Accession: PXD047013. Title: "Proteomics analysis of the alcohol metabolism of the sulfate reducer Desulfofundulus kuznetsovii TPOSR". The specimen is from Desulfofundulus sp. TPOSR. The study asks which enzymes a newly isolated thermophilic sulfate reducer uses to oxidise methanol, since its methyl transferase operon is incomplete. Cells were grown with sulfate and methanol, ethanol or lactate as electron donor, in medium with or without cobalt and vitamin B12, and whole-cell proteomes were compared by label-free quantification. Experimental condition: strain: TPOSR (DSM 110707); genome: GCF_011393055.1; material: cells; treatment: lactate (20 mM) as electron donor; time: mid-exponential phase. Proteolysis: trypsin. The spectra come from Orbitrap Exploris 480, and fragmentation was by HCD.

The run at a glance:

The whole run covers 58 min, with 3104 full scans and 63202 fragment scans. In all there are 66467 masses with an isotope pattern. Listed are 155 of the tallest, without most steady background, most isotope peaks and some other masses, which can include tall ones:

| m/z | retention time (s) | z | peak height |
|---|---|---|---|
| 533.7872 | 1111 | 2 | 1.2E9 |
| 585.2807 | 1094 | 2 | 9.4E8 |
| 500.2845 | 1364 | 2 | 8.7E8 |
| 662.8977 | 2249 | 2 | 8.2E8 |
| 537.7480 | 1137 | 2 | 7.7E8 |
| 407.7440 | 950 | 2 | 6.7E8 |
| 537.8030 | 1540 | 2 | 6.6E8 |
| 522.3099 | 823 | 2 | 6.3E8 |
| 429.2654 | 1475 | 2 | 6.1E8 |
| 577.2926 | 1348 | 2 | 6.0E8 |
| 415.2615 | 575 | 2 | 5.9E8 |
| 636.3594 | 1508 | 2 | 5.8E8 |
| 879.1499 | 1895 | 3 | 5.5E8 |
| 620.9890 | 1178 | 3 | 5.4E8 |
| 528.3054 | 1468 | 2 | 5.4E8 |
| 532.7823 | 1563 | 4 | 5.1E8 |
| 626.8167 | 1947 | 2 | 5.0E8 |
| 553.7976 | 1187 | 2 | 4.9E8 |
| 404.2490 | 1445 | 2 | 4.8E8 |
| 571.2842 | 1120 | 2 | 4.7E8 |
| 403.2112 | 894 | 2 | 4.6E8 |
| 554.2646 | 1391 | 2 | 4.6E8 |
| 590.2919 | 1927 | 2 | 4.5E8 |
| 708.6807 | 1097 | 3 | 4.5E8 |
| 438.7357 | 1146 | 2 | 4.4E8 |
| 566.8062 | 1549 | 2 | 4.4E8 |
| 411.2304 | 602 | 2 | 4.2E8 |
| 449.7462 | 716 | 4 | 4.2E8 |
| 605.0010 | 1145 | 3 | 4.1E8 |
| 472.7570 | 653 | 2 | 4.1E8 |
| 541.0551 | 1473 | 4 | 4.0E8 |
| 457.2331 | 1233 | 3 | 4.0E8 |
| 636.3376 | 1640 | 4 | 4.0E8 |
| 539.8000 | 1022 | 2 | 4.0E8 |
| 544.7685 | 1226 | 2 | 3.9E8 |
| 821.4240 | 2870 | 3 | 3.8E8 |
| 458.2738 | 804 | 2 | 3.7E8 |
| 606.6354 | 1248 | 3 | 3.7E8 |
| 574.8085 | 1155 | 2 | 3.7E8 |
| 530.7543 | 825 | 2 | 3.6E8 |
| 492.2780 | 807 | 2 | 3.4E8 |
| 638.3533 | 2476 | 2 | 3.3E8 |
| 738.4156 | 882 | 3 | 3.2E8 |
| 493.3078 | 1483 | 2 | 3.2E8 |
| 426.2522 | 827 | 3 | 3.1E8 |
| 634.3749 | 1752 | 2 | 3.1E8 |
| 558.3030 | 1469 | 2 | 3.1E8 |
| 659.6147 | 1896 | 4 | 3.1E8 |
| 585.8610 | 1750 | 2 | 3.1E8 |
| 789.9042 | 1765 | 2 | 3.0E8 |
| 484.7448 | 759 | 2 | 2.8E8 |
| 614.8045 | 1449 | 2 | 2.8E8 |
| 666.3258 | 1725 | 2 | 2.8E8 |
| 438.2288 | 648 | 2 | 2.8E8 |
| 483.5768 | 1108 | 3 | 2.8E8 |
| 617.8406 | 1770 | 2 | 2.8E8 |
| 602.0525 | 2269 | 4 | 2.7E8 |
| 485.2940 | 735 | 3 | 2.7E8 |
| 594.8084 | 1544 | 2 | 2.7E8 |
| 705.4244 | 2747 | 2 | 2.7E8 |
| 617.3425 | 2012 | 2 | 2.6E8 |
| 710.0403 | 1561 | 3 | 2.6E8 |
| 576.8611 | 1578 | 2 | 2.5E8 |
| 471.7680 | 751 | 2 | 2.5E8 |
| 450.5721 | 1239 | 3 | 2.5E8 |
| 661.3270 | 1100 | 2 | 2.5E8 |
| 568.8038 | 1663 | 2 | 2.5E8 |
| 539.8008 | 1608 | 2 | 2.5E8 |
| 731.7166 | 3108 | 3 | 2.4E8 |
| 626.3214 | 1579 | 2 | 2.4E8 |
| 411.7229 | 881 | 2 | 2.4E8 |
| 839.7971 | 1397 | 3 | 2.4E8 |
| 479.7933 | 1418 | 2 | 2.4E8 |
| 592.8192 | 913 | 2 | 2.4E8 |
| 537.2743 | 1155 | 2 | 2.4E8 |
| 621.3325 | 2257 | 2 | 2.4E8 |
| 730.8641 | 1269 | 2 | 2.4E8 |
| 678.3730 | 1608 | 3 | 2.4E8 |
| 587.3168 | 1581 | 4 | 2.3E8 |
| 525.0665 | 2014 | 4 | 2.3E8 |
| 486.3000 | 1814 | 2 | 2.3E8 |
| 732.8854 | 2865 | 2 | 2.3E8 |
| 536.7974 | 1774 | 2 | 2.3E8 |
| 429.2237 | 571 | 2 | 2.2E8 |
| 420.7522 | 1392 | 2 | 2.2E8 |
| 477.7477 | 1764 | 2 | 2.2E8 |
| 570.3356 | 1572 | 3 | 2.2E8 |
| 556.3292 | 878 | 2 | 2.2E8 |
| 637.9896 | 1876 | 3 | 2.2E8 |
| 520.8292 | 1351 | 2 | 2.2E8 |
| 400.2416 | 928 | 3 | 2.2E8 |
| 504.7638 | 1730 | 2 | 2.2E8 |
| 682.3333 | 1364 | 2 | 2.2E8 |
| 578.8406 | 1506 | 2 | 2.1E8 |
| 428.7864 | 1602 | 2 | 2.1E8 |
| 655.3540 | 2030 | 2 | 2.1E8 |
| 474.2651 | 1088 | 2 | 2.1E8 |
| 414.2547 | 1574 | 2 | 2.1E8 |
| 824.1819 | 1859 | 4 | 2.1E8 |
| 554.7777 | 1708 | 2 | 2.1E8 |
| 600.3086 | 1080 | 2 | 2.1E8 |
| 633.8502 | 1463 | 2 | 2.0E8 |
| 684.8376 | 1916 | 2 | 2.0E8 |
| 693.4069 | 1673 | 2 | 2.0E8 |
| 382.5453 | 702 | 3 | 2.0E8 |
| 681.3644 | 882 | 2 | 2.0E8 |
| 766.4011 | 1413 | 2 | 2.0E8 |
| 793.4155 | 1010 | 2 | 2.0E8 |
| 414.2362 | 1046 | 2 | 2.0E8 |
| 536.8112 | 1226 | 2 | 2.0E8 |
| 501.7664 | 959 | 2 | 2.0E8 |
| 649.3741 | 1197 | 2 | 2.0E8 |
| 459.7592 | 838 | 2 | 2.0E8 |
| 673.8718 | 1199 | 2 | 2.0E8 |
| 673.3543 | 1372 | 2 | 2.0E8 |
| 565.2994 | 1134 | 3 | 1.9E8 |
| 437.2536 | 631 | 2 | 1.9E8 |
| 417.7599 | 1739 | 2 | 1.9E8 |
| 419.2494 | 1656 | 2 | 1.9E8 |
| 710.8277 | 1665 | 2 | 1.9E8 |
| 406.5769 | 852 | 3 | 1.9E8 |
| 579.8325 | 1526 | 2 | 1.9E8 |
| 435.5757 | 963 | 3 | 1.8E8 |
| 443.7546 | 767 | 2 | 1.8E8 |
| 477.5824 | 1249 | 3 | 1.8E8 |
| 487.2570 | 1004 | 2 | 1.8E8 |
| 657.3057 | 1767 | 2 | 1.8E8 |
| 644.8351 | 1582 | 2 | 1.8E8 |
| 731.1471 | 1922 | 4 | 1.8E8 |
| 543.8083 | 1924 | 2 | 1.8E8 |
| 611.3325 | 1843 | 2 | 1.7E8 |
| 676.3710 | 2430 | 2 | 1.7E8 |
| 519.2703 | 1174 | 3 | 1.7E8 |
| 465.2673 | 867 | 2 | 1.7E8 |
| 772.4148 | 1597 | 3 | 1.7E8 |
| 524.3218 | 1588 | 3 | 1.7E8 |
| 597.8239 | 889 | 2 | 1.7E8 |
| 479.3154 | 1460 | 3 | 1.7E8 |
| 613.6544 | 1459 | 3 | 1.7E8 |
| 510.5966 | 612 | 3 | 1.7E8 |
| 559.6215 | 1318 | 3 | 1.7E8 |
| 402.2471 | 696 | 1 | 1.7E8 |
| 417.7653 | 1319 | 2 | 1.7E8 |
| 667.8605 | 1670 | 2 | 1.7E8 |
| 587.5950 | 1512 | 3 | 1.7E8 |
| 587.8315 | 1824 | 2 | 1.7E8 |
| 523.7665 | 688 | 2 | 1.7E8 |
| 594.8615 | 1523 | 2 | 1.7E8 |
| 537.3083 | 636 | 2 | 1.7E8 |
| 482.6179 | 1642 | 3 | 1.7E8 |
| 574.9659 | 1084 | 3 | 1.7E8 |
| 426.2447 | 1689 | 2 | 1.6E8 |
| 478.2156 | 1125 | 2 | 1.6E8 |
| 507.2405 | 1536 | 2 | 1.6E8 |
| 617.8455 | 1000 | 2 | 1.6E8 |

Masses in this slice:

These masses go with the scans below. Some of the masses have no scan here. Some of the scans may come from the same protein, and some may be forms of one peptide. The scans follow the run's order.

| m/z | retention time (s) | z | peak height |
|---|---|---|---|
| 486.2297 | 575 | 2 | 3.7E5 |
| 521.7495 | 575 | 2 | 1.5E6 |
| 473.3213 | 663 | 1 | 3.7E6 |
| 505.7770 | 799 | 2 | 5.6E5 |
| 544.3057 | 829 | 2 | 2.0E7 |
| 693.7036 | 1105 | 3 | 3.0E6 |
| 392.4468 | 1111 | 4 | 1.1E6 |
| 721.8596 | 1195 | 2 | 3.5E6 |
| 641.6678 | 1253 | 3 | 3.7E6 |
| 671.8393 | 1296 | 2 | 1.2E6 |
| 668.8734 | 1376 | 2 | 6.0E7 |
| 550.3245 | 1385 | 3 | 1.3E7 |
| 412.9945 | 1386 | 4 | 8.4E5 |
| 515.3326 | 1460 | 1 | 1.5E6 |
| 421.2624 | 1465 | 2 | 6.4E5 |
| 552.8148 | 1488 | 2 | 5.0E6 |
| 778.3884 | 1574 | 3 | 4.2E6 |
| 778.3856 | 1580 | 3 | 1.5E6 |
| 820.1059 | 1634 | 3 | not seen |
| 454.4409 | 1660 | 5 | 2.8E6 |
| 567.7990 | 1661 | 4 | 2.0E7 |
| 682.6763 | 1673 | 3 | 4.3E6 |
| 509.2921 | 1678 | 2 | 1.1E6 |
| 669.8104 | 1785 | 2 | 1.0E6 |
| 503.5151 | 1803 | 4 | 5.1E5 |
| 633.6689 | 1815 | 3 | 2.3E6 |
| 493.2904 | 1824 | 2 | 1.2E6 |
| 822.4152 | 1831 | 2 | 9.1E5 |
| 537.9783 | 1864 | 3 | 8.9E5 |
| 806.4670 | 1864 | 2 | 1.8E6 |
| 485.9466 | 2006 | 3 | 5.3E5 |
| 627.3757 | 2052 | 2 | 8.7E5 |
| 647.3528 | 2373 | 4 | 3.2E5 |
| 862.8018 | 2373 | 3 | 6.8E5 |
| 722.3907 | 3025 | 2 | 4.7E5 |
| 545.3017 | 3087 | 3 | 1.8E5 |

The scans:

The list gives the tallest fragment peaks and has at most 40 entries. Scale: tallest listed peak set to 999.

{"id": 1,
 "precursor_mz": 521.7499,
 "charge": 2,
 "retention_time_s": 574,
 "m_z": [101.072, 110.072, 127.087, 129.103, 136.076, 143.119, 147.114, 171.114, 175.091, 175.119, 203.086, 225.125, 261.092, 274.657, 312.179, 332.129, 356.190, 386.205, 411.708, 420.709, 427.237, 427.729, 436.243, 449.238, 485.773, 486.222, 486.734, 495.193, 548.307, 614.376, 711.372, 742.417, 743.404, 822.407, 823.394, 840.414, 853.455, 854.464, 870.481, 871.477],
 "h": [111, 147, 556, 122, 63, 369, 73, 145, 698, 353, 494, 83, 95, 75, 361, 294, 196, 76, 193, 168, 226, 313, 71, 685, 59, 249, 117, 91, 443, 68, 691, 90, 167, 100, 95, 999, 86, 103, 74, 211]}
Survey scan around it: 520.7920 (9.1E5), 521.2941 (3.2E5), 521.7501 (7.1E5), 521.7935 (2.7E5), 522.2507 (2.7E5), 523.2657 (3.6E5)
Identified fragments:
ion	m/z
y1	175.119
y2	312.179
y3	449.238
y4	548.307
y4^2	274.657
y5	711.372
y5^2	356.190
y6	840.414
y6^2	420.709
b2	203.086
b3	332.129
b4	495.193
y6-H2O	822.407
y6-NH3	823.394
y6-H2O^2	411.708
a2	175.091
internal ME	261.092
immonium H	110.072
immonium Y	136.076
Proposed peptide: AMEYVHHR (99%)
From: Cobalt-precorrin-5B C(1)-methyltransferase (cbiD, A0A1M6DKW5, Desulfofundulus thermosubterraneus)

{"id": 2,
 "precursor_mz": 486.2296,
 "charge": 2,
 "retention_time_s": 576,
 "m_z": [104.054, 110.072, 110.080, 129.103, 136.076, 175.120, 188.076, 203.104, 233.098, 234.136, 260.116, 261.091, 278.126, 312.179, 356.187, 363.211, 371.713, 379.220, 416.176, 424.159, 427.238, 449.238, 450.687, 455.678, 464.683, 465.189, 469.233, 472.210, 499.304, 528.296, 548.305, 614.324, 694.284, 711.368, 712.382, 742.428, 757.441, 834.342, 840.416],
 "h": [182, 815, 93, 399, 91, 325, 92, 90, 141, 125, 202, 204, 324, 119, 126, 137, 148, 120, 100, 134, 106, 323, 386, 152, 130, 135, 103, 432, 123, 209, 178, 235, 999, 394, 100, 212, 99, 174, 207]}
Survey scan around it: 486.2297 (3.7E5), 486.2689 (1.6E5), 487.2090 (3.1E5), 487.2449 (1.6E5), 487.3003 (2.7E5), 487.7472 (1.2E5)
Compared with scan 1, the neutral mass is about 71.04 Da lighter. The two peak together, so the shorter may have broken off the longer in the ion source. Recurring here: that scan's y1, y2, y3, y4, y5, y5^2 and y6. Moved by the same mass: that scan's b3 to 261.091 (b2 here), b4 to 424.159 (b3 here).
Identified fragments:
ion	m/z
y1	175.120
y2	312.179
y3	449.238
y4	548.305
y5	711.368
y5^2	356.187
y6	840.416
b2	261.091
b3	424.159
a2	233.098
immonium M	104.054
immonium H	110.072
immonium Y	136.076
Proposed peptide: MEYVHHR (99%)
From: Cobalt-precorrin-5B C(1)-methyltransferase (cbiD, A0A1M6DKW5, Desulfofundulus thermosubterraneus)

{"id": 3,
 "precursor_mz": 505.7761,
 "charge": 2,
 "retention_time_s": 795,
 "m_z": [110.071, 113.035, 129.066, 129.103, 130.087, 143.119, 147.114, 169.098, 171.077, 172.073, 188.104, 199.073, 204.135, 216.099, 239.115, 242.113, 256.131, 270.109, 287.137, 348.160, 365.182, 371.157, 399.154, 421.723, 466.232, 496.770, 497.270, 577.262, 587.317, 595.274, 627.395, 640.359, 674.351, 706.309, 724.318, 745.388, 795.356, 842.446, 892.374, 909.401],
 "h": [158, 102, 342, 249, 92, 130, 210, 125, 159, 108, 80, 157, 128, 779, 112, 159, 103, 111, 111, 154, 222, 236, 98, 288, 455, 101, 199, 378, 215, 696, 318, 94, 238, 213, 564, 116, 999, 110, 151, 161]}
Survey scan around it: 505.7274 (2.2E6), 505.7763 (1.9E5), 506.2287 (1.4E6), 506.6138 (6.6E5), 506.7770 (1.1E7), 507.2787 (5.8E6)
Identified fragments:
ion	m/z
y1	147.114
y2	204.135
y1-H2O	129.103
y1-NH3	130.087
prec-H2O^2	496.770
prec-NH3^2	497.270
Proposed peptide: QYRYPVGK (90%)
From: ADP-ribose pyrophosphatase (SAMN02745219_03176, A0A1M6LKS8, Desulfofundulus thermosubterraneus)

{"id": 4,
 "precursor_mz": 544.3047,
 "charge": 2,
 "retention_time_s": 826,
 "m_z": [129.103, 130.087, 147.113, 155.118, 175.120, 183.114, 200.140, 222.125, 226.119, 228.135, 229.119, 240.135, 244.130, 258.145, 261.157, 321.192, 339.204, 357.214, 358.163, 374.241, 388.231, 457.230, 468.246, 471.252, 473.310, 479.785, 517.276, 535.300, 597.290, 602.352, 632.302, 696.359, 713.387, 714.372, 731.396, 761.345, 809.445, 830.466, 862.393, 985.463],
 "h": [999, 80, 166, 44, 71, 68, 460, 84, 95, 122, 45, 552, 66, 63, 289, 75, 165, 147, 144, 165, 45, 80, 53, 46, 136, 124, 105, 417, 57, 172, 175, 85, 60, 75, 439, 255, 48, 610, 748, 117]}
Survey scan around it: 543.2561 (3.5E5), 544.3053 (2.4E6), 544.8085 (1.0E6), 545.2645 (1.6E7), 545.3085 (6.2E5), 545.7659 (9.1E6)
Identified fragments:
ion	m/z
y1	147.113
y2	261.157
y3	374.241
y4	473.310
y5	602.352
y6	731.396
y7	830.466
y8^2	479.785
b2	258.145
b3	357.214
b6	714.372
b8^2	471.252
y1-H2O	129.103
y1-NH3	130.087
y2-NH3	244.130
y6-H2O	713.387
b2-H2O	240.135
b3-H2O	339.204
b4-H2O	468.246
b5-H2O	597.290
b6-H2O	696.359
b7-H2O	809.445
prec-H2O^2	535.300
internal VE	229.119
internal VEE	358.163
internal VEEV	457.230
Proposed peptide: EKVEEVLNK (99%)
From: NifU-like domain-containing protein (SAMN02745219_02344, A0A1M6IIW1, Desulfofundulus thermosubterraneus)
Further peaks fit a co-eluting peptide: NLTEDEVNR (2+, m/z 545.27): y1 175.120, b2 228.135, y3 388.231, y4 517.276, y5 632.302, y6 761.345, y7 862.393

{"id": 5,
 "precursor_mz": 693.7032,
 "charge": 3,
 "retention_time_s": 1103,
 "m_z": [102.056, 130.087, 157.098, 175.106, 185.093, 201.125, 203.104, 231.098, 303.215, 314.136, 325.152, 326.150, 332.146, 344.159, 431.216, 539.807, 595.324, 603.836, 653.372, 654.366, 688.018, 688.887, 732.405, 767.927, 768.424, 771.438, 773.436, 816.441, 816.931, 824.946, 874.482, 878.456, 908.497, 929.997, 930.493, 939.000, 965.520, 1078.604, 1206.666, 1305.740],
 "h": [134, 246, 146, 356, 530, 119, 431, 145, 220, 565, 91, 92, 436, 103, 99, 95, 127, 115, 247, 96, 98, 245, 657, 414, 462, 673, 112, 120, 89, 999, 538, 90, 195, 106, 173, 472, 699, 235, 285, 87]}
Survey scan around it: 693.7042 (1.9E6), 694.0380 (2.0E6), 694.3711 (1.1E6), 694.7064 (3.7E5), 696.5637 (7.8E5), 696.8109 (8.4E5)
Identified fragments:
ion	m/z
y2	303.215
y6	771.438
y7	908.497
y8	965.520
y9	1078.604
y9^2	539.807
y10	1206.666
y10^2	603.836
y11	1305.740
y11^2	653.372
y12^2	688.887
y13^2	732.405
y14^2	767.927
y15^2	824.946
y16^2	874.482
y17^2	939.000
b2	203.104
b3	332.146
b4	431.216
y10-NH3^2	595.324
y17-H2O^2	929.997
y17-NH3^2	930.493
b2-H2O	185.093
b3-H2O	314.136
a2	175.106
internal TE	231.098
internal NASA	344.159
immonium E	102.056
y14^2 M+1	768.424
Proposed peptide: TTEVNASAVQIGHPIEEKR (99%)
From: Phosphoribosylformylglycinamidine synthase subunit PurL (purL, A0A1M6J4M5, Desulfofundulus thermosubterraneus)

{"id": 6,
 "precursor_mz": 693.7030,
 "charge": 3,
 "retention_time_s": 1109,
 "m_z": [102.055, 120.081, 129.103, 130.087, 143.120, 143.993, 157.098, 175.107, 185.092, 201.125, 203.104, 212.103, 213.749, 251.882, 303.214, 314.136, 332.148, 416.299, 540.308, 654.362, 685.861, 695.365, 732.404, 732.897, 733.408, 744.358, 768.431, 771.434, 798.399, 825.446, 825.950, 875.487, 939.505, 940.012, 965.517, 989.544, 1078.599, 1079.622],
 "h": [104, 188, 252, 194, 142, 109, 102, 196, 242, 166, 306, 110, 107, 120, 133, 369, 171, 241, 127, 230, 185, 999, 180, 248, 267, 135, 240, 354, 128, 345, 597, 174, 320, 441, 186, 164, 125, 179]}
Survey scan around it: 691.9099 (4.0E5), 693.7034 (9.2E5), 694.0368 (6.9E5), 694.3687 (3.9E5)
Same precursor as scan 5 and at about the same time. Shared peaks include scan 5's b2, b3, y2, y6, y8, y9 and y13^2.
Identified fragments:
ion	m/z
y2	303.214
y6	771.434
y8	965.517
y9	1078.599
y13^2	732.404
b2	203.104
b3	332.148
b2-H2O	185.092
b3-H2O	314.136
a2	175.107
immonium E	102.055
Proposed peptide: TTEVNASAVQIGHPIEEKR (90%)
From: Phosphoribosylformylglycinamidine synthase subunit PurL (purL, A0A1M6J4M5, Desulfofundulus thermosubterraneus)

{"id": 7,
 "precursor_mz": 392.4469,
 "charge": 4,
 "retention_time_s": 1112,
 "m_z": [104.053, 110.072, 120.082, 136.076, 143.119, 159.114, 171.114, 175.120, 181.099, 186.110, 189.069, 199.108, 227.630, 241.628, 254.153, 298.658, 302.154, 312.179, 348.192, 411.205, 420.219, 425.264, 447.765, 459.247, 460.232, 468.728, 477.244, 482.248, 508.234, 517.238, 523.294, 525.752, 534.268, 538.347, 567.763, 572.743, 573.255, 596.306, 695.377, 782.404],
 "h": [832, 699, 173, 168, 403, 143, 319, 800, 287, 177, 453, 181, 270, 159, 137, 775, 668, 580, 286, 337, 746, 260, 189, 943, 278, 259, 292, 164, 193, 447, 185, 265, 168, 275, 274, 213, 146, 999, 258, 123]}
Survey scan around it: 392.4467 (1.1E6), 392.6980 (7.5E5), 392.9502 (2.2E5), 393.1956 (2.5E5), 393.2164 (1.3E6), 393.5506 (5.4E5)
Identified fragments:
ion	m/z
y1	175.120
y2	312.179
y3	459.247
y4	596.306
y4^2	298.658
y5	695.377
y5^2	348.192
y6	782.404
y7^2	420.219
y8^2	477.244
y9^2	534.268
y12^3	460.232
b2	189.069
b3	302.154
y8-NH3^2	468.728
y9-NH3^2	525.752
b5-H2O	482.248
internal GI-CO	143.119
internal GI	171.114
internal PT-H2O	181.099
internal PT	199.108
immonium M	104.053
immonium H	110.072
immonium F	120.082
Proposed peptide: MGIPTNNGSVHFHR (99%)
From: Phosphoribosylformylglycinamidine synthase subunit PurL (purL, A0A1M6J4M5, Desulfofundulus thermosubterraneus)

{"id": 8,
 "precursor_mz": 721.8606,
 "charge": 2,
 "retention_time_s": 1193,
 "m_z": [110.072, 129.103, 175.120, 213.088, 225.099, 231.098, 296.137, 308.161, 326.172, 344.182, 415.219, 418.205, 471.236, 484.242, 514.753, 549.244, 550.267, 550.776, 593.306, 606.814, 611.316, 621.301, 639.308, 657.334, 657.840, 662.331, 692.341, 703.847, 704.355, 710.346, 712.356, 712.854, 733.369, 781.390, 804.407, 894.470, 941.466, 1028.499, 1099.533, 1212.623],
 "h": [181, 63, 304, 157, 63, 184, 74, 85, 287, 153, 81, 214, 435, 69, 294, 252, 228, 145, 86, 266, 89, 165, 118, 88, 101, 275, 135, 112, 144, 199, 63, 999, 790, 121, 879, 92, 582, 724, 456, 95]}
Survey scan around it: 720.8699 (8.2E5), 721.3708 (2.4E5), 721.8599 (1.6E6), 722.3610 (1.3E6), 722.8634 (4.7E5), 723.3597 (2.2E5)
Identified fragments:
ion	m/z
y1	175.120
y4	418.205
y5	549.244
y6	662.331
y7	733.369
y8	804.407
y9	941.466
y9^2	471.236
y10	1028.499
y10^2	514.753
y11	1099.533
y11^2	550.267
y12	1212.623
y12^2	606.814
y13^2	657.334
b2	231.098
b3	344.182
b4	415.219
b6	639.308
b7	710.346
b8	781.390
b9	894.470
b2-H2O	213.088
b3-H2O	326.172
b5-H2O	484.242
b6-H2O	621.301
b7-H2O	692.341
a6	611.316
prec-H2O^2	712.854
internal SH	225.099
internal ASH	296.137
immonium H	110.072
y13^2 M+1	657.840
Proposed peptide: ETLASHAALMGADR (99%)
From: Cobalt-precorrin-5B C(1)-methyltransferase (cbiD, A0A1M6DKW5, Desulfofundulus thermosubterraneus)

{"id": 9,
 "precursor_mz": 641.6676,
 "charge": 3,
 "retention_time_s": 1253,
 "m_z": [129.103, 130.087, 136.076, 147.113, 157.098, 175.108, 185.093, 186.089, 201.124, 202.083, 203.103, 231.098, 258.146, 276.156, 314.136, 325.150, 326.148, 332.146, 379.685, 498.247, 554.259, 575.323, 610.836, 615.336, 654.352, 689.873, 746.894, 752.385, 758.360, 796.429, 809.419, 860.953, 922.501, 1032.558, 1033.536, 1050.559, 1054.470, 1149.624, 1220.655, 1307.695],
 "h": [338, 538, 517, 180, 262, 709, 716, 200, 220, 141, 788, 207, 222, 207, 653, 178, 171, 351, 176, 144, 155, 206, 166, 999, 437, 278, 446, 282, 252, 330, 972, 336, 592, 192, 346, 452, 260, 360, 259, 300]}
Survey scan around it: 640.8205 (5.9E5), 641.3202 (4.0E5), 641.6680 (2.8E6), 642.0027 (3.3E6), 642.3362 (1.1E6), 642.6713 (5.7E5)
Against scan 6, this peptide measures about 156.11 Da lighter. The peaks in common include scan 6's b2 and b3. Shifted by that mass, divided by the ion's charge: that scan's y2 to 147.113 (y1 here), y6 to 615.336 (y5 here), y8 to 809.419 (y7 here), y9 to 922.501 (y8 here), y13^2 to 654.352 (y12^2 here).
Identified fragments:
ion	m/z
y1	147.113
y2	276.156
y5	615.336
y7	809.419
y8	922.501
y9	1050.559
y10	1149.624
y10^2	575.323
y11	1220.655
y11^2	610.836
y12	1307.695
y12^2	654.352
y13^2	689.873
y14^2	746.894
y15^2	796.429
y16^2	860.953
b2	203.103
b3	332.146
y1-H2O	129.103
y1-NH3	130.087
y2-H2O	258.146
y9-H2O	1032.558
y9-NH3	1033.536
b2-H2O	185.093
b3-H2O	314.136
a2	175.108
internal NA	186.089
internal TE	231.098
Proposed peptide: TTEVNASAVQIGHPIEEK (99%)
From: Phosphoribosylformylglycinamidine synthase subunit PurL (purL, A0A1M6J4M5, Desulfofundulus thermosubterraneus)

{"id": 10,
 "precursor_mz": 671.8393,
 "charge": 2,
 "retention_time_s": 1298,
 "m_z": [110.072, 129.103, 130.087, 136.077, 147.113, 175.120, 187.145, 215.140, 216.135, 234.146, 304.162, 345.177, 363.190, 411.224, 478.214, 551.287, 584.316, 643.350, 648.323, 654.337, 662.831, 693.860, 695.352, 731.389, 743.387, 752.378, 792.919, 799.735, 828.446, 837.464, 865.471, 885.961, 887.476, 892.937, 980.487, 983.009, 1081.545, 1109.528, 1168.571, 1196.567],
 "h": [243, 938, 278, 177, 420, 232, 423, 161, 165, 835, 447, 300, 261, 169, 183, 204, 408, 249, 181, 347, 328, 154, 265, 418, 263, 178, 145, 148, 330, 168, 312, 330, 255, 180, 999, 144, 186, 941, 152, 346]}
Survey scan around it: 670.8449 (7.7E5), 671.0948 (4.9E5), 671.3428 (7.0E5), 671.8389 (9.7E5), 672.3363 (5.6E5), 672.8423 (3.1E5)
Identified fragments:
ion	m/z
y1	147.113
y2	234.146
y3	363.190
y4	478.214
y6	648.323
b5	695.352
b6	752.378
b7	865.471
b8	980.487
b9	1109.528
b10	1196.567
y1-H2O	129.103
y1-NH3	130.087
y2-H2O	216.135
y3-H2O	345.177
a7	837.464
a10	1168.571
prec-H2O^2	662.831
immonium Y	136.077
Proposed peptide: VYRFEGIDESK (99%)
From: Phosphoribosylformylglycinamidine synthase subunit PurL (purL, A0A1M6J4M5, Desulfofundulus thermosubterraneus)

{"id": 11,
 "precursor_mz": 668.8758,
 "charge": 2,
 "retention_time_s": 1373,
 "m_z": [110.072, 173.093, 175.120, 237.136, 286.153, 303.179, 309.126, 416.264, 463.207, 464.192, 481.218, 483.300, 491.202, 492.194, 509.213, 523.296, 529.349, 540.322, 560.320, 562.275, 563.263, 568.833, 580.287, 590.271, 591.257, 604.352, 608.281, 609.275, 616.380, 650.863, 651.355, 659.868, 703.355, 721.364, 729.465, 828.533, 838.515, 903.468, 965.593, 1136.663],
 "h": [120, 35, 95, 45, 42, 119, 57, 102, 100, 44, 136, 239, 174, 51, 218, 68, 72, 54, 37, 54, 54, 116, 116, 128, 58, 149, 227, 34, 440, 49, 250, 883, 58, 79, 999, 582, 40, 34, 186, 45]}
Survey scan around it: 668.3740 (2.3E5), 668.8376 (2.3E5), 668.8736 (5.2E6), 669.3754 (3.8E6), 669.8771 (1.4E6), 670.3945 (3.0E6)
Identified fragments:
ion	m/z
y1	175.120
y3	303.179
y4	416.264
y5	529.349
y6	616.380
y7	729.465
y8	828.533
y9	965.593
y9^2	483.300
y10^2	540.322
y11	1136.663
y11^2	568.833
y12^2	604.352
b5	509.213
b6	608.281
b7	721.364
y3-NH3	286.153
y11-NH3^2	560.320
b5-H2O	491.202
b6-H2O	590.271
b6-NH3	591.257
b7-H2O	703.355
b9-H2O	903.468
a2	173.093
a5	481.218
a6	580.287
prec-H2O^2	659.868
internal HV	237.136
immonium H	110.072
Proposed peptide: EAGNHVISIIGAR (99%)
From: Ferredoxin--NADP+ reductase (SAMN02745219_02205, A0A1M6I5J4, Desulfofundulus thermosubterraneus)

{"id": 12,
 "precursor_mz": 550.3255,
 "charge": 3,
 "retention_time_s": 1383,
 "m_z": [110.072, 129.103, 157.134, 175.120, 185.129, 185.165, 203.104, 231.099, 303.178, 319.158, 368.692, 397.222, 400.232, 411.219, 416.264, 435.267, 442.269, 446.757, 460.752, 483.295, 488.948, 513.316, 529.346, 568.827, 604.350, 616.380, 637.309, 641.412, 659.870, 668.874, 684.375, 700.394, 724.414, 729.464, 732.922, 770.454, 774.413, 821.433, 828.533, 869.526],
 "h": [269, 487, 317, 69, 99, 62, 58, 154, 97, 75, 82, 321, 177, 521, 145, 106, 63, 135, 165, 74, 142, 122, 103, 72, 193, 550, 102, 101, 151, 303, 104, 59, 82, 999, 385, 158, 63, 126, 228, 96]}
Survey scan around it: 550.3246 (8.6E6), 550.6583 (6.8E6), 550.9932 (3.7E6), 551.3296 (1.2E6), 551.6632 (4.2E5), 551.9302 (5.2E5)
Relative to scan 11, the neutral mass is about 312.22 Da heavier. Shared peaks include that scan's y4, y5, y6, y7, y8, y9^2, y11^2 and y12^2. Shifted by that mass: scan 11's b5 to 821.433 (b8 here).
Identified fragments:
ion	m/z
y1	175.120
y3	303.178
y4	416.264
y5	529.346
y6	616.380
y7	729.464
y8	828.533
y9^2	483.295
y11^2	568.827
y12^2	604.350
y13^2	668.874
y14^2	732.922
y14^3	488.948
b2	185.129
b4	442.269
b7	684.375
b8	821.433
b8^2	411.219
b9^2	460.752
y13-H2O^2	659.870
y14-NH3^2	724.414
a2	157.134
immonium H	110.072
Proposed peptide: ALKEAGNHVISIIGAR (99%)
From: Ferredoxin--NADP+ reductase (SAMN02745219_02205, A0A1M6I5J4, Desulfofundulus thermosubterraneus)

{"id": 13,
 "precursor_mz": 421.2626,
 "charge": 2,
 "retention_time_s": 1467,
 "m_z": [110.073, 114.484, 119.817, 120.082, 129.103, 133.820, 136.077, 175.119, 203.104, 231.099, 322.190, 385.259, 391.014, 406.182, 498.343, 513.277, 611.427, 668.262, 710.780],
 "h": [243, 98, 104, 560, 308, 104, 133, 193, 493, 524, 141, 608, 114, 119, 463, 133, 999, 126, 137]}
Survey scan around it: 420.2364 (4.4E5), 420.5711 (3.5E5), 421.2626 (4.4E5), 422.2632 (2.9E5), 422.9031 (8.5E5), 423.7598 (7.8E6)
Identified fragments:
ion	m/z
y1	175.119
y3	385.259
y4	498.343
y5	611.427
b2	231.099
a2	203.104
Proposed peptide: TEIIPLR (99%)
From: Phosphoribosylformylglycinamidine synthase subunit PurL (purL, A0A1M6J4M5, Desulfofundulus thermosubterraneus)

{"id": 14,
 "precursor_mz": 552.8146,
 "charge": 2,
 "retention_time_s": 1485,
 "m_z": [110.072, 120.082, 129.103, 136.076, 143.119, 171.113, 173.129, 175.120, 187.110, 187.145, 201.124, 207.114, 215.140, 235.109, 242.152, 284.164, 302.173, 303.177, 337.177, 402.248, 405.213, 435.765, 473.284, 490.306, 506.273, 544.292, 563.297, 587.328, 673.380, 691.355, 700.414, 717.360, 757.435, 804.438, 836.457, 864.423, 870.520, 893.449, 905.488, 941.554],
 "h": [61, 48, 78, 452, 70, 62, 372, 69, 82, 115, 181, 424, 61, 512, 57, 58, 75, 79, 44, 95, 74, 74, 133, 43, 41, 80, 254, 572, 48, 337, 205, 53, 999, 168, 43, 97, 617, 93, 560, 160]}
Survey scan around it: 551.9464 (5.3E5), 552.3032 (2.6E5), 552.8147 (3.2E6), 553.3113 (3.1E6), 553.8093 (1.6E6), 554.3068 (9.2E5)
Identified fragments:
ion	m/z
y1	175.120
y2	303.177
y3	402.248
y4	473.284
y5	587.328
y6	700.414
y7	757.435
y8	870.520
y8^2	435.765
y9	941.554
b2	235.109
b4	405.213
a2	207.114
internal LG-CO	143.119
internal LG	171.113
internal ALG	242.152
immonium Y	136.076
Proposed peptide: YALGINAVQR (99%)
From: Phosphoribosylformylglycinamidine synthase subunit PurL (purL, A0A1M6J4M5, Desulfofundulus thermosubterraneus)

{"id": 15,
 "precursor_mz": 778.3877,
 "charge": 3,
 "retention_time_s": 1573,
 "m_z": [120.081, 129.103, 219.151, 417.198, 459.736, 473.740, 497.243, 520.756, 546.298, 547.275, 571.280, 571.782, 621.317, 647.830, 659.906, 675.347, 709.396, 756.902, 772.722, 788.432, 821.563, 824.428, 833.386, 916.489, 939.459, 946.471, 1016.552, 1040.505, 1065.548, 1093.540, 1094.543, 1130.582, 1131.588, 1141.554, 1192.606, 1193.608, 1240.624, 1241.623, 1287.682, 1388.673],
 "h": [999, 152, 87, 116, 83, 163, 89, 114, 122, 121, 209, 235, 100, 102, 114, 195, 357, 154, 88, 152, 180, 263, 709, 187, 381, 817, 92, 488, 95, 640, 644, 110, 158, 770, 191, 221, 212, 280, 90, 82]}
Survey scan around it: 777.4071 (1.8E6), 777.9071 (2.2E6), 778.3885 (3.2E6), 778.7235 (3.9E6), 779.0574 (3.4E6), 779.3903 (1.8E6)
Identified fragments:
ion	m/z
y6	709.396
y7	824.428
y8	939.459
y9	1040.505
y9^2	520.756
y10	1141.554
y10^2	571.280
y11	1240.624
b7	833.386
b7^2	417.198
b8	946.471
b8^2	473.740
b9	1093.540
b9^2	547.275
b10	1192.606
y1-H2O	129.103
a9	1065.548
prec-NH3^3	772.722
immonium F	120.081
y10^2 M+1	571.782
b9 M+1	1094.543
b10 M+1	1193.608
y11 M+1	1241.623
Proposed peptide: MRE[+14.0157]VSSELFVTTDDGSYVRK (15%) / MREVSSE[+14.0157]LFVTTDDGSYVRK (15%) / MR[+14.0157]EVSSELFVTTDDGSYVRK (10%)
The doubt is over which residue is modified.
From: Ferredoxin--NADP+ reductase (SAMN02745219_02205, A0A1M6I5J4, Desulfofundulus thermosubterraneus), if the peptide is right

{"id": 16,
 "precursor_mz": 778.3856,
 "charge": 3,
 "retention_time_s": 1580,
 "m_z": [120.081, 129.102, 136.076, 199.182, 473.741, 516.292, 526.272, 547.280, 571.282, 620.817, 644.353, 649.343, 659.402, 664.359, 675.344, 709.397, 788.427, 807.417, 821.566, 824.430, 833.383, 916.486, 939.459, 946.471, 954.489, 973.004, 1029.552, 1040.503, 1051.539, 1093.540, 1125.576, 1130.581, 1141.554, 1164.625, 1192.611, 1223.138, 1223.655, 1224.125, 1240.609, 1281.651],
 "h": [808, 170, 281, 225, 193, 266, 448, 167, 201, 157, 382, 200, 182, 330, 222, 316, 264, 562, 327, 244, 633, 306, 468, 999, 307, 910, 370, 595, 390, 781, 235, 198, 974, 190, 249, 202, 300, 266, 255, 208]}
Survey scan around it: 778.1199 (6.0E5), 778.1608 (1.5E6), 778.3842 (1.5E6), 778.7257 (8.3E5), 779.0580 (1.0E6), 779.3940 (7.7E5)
Identified fragments:
ion	m/z
y6	709.397
y7	824.430
y8	939.459
y9	1040.503
y10	1141.554
y10^2	571.282
y11	1240.609
y11^2	620.817
b7	833.383
b8	946.471
b8^2	473.741
b9	1093.540
b9^2	547.280
b10	1192.611
y1-H2O	129.102
immonium F	120.081
immonium Y	136.076
Proposed peptide: MREVSSE[+14.0157]LFVTTDDGSYVRK (15%) / MRE[+14.0157]VSSELFVTTDDGSYVRK (15%) / MR[+14.0157]EVSSELFVTTDDGSYVRK (10%)
The doubt is over which residue is modified.
From: Ferredoxin--NADP+ reductase (SAMN02745219_02205, A0A1M6I5J4, Desulfofundulus thermosubterraneus), if the peptide is right

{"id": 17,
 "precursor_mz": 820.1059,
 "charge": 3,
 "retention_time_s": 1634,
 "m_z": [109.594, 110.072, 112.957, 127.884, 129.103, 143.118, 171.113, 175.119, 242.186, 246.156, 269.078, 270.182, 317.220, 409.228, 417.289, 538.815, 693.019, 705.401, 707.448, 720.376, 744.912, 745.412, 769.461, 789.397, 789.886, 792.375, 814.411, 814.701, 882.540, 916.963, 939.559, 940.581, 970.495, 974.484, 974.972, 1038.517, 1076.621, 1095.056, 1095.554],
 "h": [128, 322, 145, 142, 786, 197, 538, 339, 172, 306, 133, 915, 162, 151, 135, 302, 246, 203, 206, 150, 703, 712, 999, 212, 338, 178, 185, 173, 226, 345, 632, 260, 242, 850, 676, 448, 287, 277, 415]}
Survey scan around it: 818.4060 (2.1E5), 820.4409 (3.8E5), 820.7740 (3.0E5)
Identified fragments:
ion	m/z
y1	175.119
y2	246.156
y7	769.461
y8	882.540
y9	939.559
y10	1076.621
y10^2	538.815
y14^2	744.912
y18^2	916.963
y19^2	974.484
y20^2	1038.517
y21^2	1095.056
b2	171.113
b3	270.182
b10	970.495
a2	143.118
a3	242.186
immonium H	110.072
y14^2 M+1	745.412
y21^2 M+1	1095.554
Proposed peptide: AVVIKDGGDDPDVTHGLPVVVEAR (99%)
From: Cobalt-precorrin-5B C(1)-methyltransferase (cbiD, A0A1M6DKW5, Desulfofundulus thermosubterraneus)

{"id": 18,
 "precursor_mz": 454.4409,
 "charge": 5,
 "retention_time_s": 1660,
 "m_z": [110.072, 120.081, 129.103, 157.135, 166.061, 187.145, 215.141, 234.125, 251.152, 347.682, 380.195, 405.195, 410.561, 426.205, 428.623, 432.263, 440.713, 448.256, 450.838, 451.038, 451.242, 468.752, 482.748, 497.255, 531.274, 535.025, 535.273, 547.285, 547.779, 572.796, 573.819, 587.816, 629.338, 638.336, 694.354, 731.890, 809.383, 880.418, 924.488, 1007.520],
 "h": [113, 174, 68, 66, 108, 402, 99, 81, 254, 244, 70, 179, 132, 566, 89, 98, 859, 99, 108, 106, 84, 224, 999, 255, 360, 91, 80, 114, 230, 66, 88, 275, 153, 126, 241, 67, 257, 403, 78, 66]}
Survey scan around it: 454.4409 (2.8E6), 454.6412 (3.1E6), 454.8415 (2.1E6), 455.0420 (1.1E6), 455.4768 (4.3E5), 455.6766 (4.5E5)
Identified fragments:
ion	m/z
y4	547.285
y5	694.354
y5^2	347.682
y6	809.383
y6^2	405.195
y7	880.418
y7^2	440.713
y8^2	497.255
y9^2	547.779
b2	251.152
b3	380.195
b7^2	426.205
b8^2	482.748
b9^2	531.274
b10^2	587.816
b11^2	638.336
y1-H2O	129.103
b11-H2O^2	629.338
prec-H2O^5	450.838
prec-NH3^5	451.038
internal LT-CO	187.145
internal LT	215.141
immonium H	110.072
immonium F	120.081
prec-NH3^5 M+1	451.242
Proposed peptide: IHEEGERIPLTIADFDREK (99%)
From: Ferredoxin--NADP+ reductase (SAMN02745219_02205, A0A1M6I5J4, Desulfofundulus thermosubterraneus)

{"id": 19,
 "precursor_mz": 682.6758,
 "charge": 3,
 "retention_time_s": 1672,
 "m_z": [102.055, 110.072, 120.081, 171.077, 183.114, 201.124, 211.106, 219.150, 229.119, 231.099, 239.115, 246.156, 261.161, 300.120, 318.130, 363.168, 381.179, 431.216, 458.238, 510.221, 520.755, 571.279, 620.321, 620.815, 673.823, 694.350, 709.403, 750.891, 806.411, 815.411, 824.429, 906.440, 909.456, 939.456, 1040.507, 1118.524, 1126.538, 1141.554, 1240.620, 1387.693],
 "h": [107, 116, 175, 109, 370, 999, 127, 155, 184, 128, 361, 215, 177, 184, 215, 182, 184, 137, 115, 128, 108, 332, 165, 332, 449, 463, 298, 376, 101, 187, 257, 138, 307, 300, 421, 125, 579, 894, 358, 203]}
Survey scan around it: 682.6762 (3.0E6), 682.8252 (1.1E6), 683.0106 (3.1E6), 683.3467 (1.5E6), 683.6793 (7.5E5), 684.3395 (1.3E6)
Identified fragments:
ion	m/z
y6	709.403
y7	824.429
y8	939.456
y9	1040.507
y9^2	520.755
y10	1141.554
y10^2	571.279
y11	1240.620
y11^2	620.815
y12	1387.693
y12^2	694.350
y13^2	750.891
y16^2	909.456
b2	229.119
y7-H2O	806.411
b2-H2O	211.106
a1	102.055
a2	201.124
internal SE[+14.0157]	231.099
internal LF	261.161
internal SSE[+14.0157]-H2O	300.120
internal SSE[+14.0157]	318.130
internal SSE[+14.0157]L	431.216
immonium F	120.081
Proposed peptide: EVSSE[+14.0157]LFVTTDDGSYVRK (45%)
From: Ferredoxin--NADP+ reductase (SAMN02745219_02205, A0A1M6I5J4, Desulfofundulus thermosubterraneus), if the peptide is right

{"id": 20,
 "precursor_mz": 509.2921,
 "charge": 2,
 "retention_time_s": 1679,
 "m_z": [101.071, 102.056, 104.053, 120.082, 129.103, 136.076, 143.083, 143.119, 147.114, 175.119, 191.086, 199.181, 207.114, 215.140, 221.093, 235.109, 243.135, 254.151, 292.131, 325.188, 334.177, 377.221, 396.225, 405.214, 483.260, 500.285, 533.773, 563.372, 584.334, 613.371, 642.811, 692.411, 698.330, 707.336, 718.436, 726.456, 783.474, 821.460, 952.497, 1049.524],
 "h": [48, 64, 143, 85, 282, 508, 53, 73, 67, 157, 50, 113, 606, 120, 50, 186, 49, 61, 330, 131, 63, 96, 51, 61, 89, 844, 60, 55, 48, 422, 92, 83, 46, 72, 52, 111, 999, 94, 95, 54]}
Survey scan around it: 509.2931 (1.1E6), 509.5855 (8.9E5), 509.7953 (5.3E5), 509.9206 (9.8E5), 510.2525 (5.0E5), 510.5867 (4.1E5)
Identified fragments:
ion	m/z
y1	175.119
y4	500.285
y5	613.371
y6	726.456
y7	783.474
b2	235.109
b3	292.131
b4	405.214
y4-NH3	483.260
a2	207.114
a4	377.221
internal YG	221.093
internal YGL	334.177
immonium E	102.056
immonium Y	136.076
Proposed peptide: AYGLLPVER (50%) / AYGILPVER (50%)
These differ only by I and L, which have the same mass.
From: Phosphoribosylformylglycinamidine synthase subunit PurL (purL, A0A1M6J4M5, Desulfofundulus thermosubterraneus)

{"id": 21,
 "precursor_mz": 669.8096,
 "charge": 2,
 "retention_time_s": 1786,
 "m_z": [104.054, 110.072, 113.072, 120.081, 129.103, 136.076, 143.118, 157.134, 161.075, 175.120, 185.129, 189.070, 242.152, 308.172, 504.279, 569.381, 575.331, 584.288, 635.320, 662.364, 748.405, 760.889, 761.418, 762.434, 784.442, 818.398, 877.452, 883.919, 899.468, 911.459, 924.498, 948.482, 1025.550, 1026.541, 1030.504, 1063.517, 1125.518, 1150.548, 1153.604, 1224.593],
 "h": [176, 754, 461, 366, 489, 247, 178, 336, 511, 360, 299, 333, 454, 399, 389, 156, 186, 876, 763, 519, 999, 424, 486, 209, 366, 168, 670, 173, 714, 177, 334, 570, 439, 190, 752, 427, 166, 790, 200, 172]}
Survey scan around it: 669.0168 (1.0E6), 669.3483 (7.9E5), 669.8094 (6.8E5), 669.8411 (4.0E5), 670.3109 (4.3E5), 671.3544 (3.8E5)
Identified fragments:
ion	m/z
y1	175.120
y4	504.279
y5	635.320
y6	748.405
y7	877.452
y8	948.482
y9	1063.517
y10	1150.548
b2	189.070
a2	161.075
immonium M	104.054
Proposed peptide: GMSDAELMELSR (99%)
From: Phosphoribosylformylglycinamidine synthase subunit PurL (purL, A0A1M6J4M5, Desulfofundulus thermosubterraneus)
Further peaks fit a co-eluting peptide: AVHMDYFVSIR (2+, m/z 669.34): b3 308.172, y6 784.442, y7 899.468, y8 1030.504

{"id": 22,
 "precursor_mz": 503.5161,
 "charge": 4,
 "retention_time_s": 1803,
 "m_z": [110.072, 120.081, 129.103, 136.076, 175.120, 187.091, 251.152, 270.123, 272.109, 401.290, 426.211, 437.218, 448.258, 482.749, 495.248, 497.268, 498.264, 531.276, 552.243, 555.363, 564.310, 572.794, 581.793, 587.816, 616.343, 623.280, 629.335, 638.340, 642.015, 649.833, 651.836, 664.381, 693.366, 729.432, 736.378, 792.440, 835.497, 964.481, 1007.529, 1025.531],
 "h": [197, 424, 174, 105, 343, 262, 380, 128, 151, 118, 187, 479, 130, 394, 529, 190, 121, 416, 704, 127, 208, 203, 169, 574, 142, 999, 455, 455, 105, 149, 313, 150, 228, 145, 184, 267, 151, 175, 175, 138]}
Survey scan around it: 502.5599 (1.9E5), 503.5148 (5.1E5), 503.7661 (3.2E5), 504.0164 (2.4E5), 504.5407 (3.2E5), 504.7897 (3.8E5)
Relative to scan 18, the neutral mass is about 257.13 Da lighter. Recurring here: scan 18's b2, b7^2, b8^2, b9^2, b10^2 and b11^2. Shifted by that mass: that scan's y5 to 437.218 (y3 here), y6 to 552.243 (y4 here), y7 to 623.280 (y5 here).
Identified fragments:
ion	m/z
y1	175.120
y3	437.218
y4	552.243
y5	623.280
b2	251.152
b7^2	426.211
b8	964.481
b8^2	482.749
b9^2	531.276
b10^2	587.816
b11^2	638.340
b11-H2O^2	629.335
immonium H	110.072
immonium F	120.081
Proposed peptide: IHEEGERIPLTIADFDR (99%)
From: Ferredoxin--NADP+ reductase (SAMN02745219_02205, A0A1M6I5J4, Desulfofundulus thermosubterraneus)

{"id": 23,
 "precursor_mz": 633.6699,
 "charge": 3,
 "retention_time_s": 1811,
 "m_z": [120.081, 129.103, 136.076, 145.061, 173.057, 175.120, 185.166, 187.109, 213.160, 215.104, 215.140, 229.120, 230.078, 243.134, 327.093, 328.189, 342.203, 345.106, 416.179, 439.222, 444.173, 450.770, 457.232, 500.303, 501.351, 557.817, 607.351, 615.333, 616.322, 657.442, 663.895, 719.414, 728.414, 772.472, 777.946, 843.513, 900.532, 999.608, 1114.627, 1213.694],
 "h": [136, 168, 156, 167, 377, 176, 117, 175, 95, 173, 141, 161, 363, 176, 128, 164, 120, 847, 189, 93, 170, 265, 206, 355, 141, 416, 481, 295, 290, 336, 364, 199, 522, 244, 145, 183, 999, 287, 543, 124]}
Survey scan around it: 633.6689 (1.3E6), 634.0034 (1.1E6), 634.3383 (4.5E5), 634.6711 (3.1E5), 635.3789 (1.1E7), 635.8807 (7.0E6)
Identified fragments:
ion	m/z
y1	175.120
y4	501.351
y6	657.442
y7	772.472
y8	843.513
y9	900.532
y9^2	450.770
y10	999.608
y10^2	500.303
y11	1114.627
y11^2	557.817
y12	1213.694
y12^2	607.351
y13^2	663.895
y14^2	728.414
y15^2	777.946
b2	173.057
b3	230.078
b4	345.106
b5	444.173
y14-H2O^2	719.414
b4-H2O	327.093
a2	145.061
a5	416.179
internal LV-CO	185.166
internal DV-CO	187.109
internal LV	213.160
internal DV	215.104
internal EL-CO	215.140
internal VE	229.120
internal EL	243.134
internal LVD	328.189
internal VEL	342.203
internal DVEL	457.232
Proposed peptide: DGGDVELVDVGADGVVKVR (99%)
From: NifU-like domain-containing protein (SAMN02745219_02344, A0A1M6IIW1, Desulfofundulus thermosubterraneus)

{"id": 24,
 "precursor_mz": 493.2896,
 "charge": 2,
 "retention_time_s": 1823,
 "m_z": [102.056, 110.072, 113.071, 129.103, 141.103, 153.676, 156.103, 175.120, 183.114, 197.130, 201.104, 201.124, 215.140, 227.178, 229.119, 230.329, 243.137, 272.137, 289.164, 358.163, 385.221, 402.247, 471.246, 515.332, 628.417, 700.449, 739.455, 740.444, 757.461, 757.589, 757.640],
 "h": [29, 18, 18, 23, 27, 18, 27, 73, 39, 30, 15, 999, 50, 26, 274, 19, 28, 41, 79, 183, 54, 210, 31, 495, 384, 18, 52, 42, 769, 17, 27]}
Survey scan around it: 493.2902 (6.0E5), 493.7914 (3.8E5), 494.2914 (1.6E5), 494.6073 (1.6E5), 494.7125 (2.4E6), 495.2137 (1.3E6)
Identified fragments:
ion	m/z
y1	175.120
y2	289.164
y3	402.247
y4	515.332
y5	628.417
y6	757.461
b2	229.119
b3	358.163
b4	471.246
y2-NH3	272.137
y3-NH3	385.221
y6-H2O	739.455
a2	201.124
internal IE-CO	215.140
internal II	227.178
internal IE	243.137
immonium E	102.056
Proposed peptide: DIEIILNR (99%)
From: Phosphoribosylformylglycinamidine synthase subunit PurL (purL, A0A1M6J4M5, Desulfofundulus thermosubterraneus)

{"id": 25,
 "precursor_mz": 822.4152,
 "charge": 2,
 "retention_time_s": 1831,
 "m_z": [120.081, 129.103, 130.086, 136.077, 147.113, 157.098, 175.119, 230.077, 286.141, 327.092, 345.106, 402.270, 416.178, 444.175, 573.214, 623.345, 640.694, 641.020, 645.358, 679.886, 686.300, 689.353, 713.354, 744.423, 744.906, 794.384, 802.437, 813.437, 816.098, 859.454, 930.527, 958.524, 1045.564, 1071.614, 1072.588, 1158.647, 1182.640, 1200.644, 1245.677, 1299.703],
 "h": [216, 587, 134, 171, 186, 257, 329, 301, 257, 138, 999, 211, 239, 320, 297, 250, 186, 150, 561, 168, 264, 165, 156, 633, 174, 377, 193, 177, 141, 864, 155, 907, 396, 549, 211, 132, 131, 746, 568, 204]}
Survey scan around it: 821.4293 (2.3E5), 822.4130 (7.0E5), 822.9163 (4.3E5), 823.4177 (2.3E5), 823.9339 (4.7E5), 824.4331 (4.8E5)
Against scan 23, this peptide measures about 255.17 Da lighter. The peaks in common include that scan's b3, b4 and b5. Moved by the same mass: that scan's y6 to 402.270 (y4 here), y9 to 645.358 (y7 here), y10 to 744.423 (y8 here), y11 to 859.454 (y9 here), y12 to 958.524 (y10 here).
Identified fragments:
ion	m/z
y1	147.113
y4	402.270
y7	645.358
y8	744.423
y9	859.454
y10	958.524
y11	1071.614
y12	1200.644
y13	1299.703
b3	230.077
b4	345.106
b5	444.175
b6	573.214
b7	686.300
y1-H2O	129.103
y1-NH3	130.086
y12-H2O	1182.640
b4-H2O	327.092
a5	416.178
internal VG	157.098
Proposed peptide: DGGDVELVDVGADGVVK (99%)
From: NifU-like domain-containing protein (SAMN02745219_02344, A0A1M6IIW1, Desulfofundulus thermosubterraneus)

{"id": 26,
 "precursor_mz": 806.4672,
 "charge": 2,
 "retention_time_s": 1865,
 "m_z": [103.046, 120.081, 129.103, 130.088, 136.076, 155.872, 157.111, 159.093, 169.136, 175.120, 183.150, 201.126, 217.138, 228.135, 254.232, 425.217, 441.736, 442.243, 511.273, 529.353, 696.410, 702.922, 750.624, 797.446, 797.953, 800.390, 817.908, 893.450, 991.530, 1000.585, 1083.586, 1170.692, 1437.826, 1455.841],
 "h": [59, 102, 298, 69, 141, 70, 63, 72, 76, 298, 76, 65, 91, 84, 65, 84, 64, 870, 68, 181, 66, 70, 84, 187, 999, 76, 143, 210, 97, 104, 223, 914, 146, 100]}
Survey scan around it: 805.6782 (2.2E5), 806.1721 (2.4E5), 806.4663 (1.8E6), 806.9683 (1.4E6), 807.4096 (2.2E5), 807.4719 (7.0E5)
Identified fragments:
ion	m/z
y1	175.120
y5	529.353
y10	1000.585
y12	1170.692
y15	1455.841
b4	442.243
b11	1083.586
b15	1437.826
y1-H2O	157.111
b4-NH3	425.217
prec-NH3^2	797.953
Proposed peptide: RVADAVLAASEAGLIR (90%)
From: Phosphoribosylformylglycinamidine synthase subunit PurL (purL, A0A1M6J4M5, Desulfofundulus thermosubterraneus)

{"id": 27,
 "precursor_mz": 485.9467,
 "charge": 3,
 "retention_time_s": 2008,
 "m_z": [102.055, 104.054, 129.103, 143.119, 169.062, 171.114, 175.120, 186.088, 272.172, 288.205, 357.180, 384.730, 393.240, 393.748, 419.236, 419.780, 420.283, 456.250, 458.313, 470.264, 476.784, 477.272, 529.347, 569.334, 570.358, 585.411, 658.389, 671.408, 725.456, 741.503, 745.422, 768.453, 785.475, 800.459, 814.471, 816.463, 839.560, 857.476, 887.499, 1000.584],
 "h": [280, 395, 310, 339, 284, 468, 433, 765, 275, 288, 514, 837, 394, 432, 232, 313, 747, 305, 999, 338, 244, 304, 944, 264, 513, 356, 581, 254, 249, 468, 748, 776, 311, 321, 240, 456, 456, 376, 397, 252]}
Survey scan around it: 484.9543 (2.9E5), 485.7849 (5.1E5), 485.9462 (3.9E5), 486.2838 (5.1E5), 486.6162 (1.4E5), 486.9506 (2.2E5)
Against scan 26, this peptide measures about 156.10 Da lighter. The peaks in common include that scan's y1, y5 and y10.
Identified fragments:
ion	m/z
y1	175.120
y2	288.205
y4	458.313
y5	529.347
y6	658.389
y7	745.422
y8	816.463
y9	887.499
y10	1000.584
b2	171.114
b4	357.180
b5	456.250
b6	569.334
a2	143.119
immonium E	102.055
Proposed peptide: VADAVLAASEAGLIR (99%)
From: Phosphoribosylformylglycinamidine synthase subunit PurL (purL, A0A1M6J4M5, Desulfofundulus thermosubterraneus)

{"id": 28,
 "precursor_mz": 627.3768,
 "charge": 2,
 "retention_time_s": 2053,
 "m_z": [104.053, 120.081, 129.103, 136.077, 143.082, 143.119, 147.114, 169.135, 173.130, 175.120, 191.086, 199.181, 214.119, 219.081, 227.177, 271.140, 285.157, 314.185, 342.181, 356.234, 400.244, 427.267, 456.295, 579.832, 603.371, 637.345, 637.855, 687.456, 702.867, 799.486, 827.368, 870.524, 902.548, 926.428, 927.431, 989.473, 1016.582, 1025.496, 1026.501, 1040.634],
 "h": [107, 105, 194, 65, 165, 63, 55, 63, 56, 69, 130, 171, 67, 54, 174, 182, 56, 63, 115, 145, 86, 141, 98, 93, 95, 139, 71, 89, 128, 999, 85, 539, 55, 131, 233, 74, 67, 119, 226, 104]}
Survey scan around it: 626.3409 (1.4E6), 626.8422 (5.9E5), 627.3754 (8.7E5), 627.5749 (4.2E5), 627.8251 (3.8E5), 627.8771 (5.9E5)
Identified fragments:
ion	m/z
y1	175.120
y4	456.295
y7	799.486
y7^2	400.244
y8	870.524
y10	1040.634
b3	214.119
b4	271.140
immonium F	120.081
Proposed peptide: GGVGIAPVFPIAR (99%)
From: Ferredoxin--NADP+ reductase (SAMN02745219_02205, A0A1M6I5J4, Desulfofundulus thermosubterraneus)

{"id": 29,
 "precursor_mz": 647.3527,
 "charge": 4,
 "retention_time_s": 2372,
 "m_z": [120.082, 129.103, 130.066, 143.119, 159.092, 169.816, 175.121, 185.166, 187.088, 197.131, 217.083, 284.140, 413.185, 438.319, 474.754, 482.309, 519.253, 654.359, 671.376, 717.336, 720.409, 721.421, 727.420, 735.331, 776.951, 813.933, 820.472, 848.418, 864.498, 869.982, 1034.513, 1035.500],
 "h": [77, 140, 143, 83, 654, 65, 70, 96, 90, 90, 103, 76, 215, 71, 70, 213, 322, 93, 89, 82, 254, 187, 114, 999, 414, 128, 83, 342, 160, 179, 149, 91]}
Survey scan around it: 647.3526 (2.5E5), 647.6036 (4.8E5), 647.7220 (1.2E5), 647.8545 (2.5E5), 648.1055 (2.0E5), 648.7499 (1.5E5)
Identified fragments:
ion	m/z
y1	175.121
y4	519.253
y6	735.331
y7	848.418
b2	197.131
b12^2	720.409
b13^2	776.951
b14^2	869.982
internal SE	217.083
internal PW	284.140
internal PWE	413.185
immonium W	159.092
Proposed peptide: VPLKYQGLKPWEIWLSESQER (90%)
From: Phosphoribosylformylglycinamidine synthase subunit PurL (purL, A0A1M6J4M5, Desulfofundulus thermosubterraneus)

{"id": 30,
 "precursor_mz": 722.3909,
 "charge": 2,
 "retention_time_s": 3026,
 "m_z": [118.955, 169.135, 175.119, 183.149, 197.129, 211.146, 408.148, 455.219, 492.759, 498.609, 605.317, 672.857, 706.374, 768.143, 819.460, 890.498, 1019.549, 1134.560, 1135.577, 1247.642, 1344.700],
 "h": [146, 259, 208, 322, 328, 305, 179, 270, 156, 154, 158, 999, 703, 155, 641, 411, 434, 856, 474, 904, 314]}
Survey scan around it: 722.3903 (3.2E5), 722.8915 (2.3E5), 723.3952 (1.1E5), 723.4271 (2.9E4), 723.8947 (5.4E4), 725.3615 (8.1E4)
Identified fragments:
ion	m/z
y5	706.374
y6	819.460
y7	890.498
y8	1019.549
y9	1134.560
y10	1247.642
y11	1344.700
y11^2	672.857
b2	197.129
a2	169.135
internal PL-CO	183.149
internal PL	211.146
internal PLDE	455.219
Proposed peptide: VPLDEALAM[+15.9949]LWR[+14.0157] (25%) / VPLDEALAMLW[+15.9949]R[+14.0157] (15%)
The doubt is over which residue is modified.
From: ADP-ribose pyrophosphatase (SAMN02745219_03176, A0A1M6LKS8, Desulfofundulus thermosubterraneus), if the peptide is right

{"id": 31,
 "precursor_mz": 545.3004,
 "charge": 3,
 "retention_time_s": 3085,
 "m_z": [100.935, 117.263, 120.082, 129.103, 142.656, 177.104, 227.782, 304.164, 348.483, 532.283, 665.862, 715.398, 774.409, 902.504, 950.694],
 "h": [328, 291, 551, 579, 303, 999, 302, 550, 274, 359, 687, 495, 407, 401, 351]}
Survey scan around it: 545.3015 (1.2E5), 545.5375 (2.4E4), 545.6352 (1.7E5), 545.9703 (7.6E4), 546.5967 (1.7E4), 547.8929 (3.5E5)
Identified fragments:
ion	m/z
y6	774.409
y7	902.504
y12^2	715.398
b3	304.164
b12^2	665.862
a2	177.104
immonium F	120.082
Proposed peptide: GFVTDVLKEVIEER (90%)
From: a variant or close relative of Ferredoxin--NADP+ reductase (SAMN02745219_02205, A0A1M6I5J4, Desulfofundulus thermosubterraneus)

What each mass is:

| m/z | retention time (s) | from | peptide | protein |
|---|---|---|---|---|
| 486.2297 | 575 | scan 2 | MEYVHHR | cbiD |
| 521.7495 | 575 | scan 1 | AMEYVHHR | cbiD |
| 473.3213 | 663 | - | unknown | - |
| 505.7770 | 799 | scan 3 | QYRYPVGK | ADP-ribose pyrophosphatase (A0A1M6LKS8) |
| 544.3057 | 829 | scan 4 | EKVEEVLNK | NifU-like domain-containing protein (A0A1M6IIW1) |
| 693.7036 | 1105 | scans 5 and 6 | TTEVNASAVQIGHPIEEKR | purL |
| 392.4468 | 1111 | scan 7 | MGIPTNNGSVHFHR | purL |
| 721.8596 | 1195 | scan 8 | ETLASHAALMGADR | cbiD |
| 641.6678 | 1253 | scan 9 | TTEVNASAVQIGHPIEEK | purL |
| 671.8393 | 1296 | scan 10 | VYRFEGIDESK | purL |
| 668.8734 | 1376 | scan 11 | EAGNHVISIIGAR | Ferredoxin--NADP+ reductase (A0A1M6I5J4) |
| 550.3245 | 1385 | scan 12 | ALKEAGNHVISIIGAR | Ferredoxin--NADP+ reductase (A0A1M6I5J4) |
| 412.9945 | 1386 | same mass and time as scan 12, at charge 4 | ALKEAGNHVISIIGAR | Ferredoxin--NADP+ reductase (A0A1M6I5J4) |
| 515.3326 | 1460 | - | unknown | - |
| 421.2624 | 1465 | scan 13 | TEIIPLR | purL |
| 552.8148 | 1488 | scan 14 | YALGINAVQR | purL |
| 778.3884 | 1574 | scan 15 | MRE[+14.0157]VSSELFVTTDDGSYVRK (only a guess) | Ferredoxin--NADP+ reductase (A0A1M6I5J4), if the peptide is right |
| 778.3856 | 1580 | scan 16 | MREVSSE[+14.0157]LFVTTDDGSYVRK (only a guess) | Ferredoxin--NADP+ reductase (A0A1M6I5J4), if the peptide is right |
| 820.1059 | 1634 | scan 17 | AVVIKDGGDDPDVTHGLPVVVEAR | cbiD |
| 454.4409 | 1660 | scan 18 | IHEEGERIPLTIADFDREK | Ferredoxin--NADP+ reductase (A0A1M6I5J4) |
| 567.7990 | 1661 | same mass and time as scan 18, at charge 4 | IHEEGERIPLTIADFDREK | Ferredoxin--NADP+ reductase (A0A1M6I5J4) |
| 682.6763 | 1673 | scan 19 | EVSSE[+14.0157]LFVTTDDGSYVRK (only a guess) | Ferredoxin--NADP+ reductase (A0A1M6I5J4), if the peptide is right |
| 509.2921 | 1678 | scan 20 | AYGLLPVER (I or L uncertain) | purL |
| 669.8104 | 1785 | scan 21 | GMSDAELMELSR | purL |
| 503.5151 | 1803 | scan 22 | IHEEGERIPLTIADFDR | Ferredoxin--NADP+ reductase (A0A1M6I5J4) |
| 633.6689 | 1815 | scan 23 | DGGDVELVDVGADGVVKVR | NifU-like domain-containing protein (A0A1M6IIW1) |
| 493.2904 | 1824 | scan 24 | DIEIILNR | purL |
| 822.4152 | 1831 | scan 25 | DGGDVELVDVGADGVVK | NifU-like domain-containing protein (A0A1M6IIW1) |
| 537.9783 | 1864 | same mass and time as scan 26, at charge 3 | RVADAVLAASEAGLIR | purL |
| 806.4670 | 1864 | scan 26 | RVADAVLAASEAGLIR | purL |
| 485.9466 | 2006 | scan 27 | VADAVLAASEAGLIR | purL |
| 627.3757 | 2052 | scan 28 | GGVGIAPVFPIAR | Ferredoxin--NADP+ reductase (A0A1M6I5J4) |
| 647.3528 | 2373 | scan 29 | VPLKYQGLKPWEIWLSESQER | purL |
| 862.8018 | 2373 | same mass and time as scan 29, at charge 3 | VPLKYQGLKPWEIWLSESQER | purL |
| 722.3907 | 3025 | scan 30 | VPLDEALAM[+15.9949]LWR[+14.0157] (only a guess) | ADP-ribose pyrophosphatase (A0A1M6LKS8), if the peptide is right |
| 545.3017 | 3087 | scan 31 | GFVTDVLKEVIEER | a variant or close relative of Ferredoxin--NADP+ reductase (A0A1M6I5J4) |

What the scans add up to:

- Scans 1, 2, 8 and 17: 4 peptides of Cobalt-precorrin-5B C(1)-methyltransferase (cbiD, A0A1M6DKW5, Desulfofundulus thermosubterraneus). These scans cover residues 61-84, 274-287 and 326-333 of its 367 residues.
- Scans 4, 23 and 25: 3 peptides of NifU-like domain-containing protein (SAMN02745219_02344, A0A1M6IIW1, Desulfofundulus thermosubterraneus). These scans cover residues 3-11 and 19-37 of its 44 residues.
- Scans 5, 6, 7, 9, 10, 13, 14, 20, 21, 24, 26, 27 and 29: 12 peptides of Phosphoribosylformylglycinamidine synthase subunit PurL (purL, A0A1M6J4M5, Desulfofundulus thermosubterraneus). These scans cover residues 28-37, 43-53, 132-139, 166-184, 361-374, 386-394, 432-465 and 495-515 of its 957 residues.
- Scans 11, 12, 18, 22, 28 and 31: 6 peptides of Ferredoxin--NADP+ reductase (SAMN02745219_02205, A0A1M6I5J4, Desulfofundulus thermosubterraneus) or of its close relatives. Scans 15, 16 and 19 may belong here too.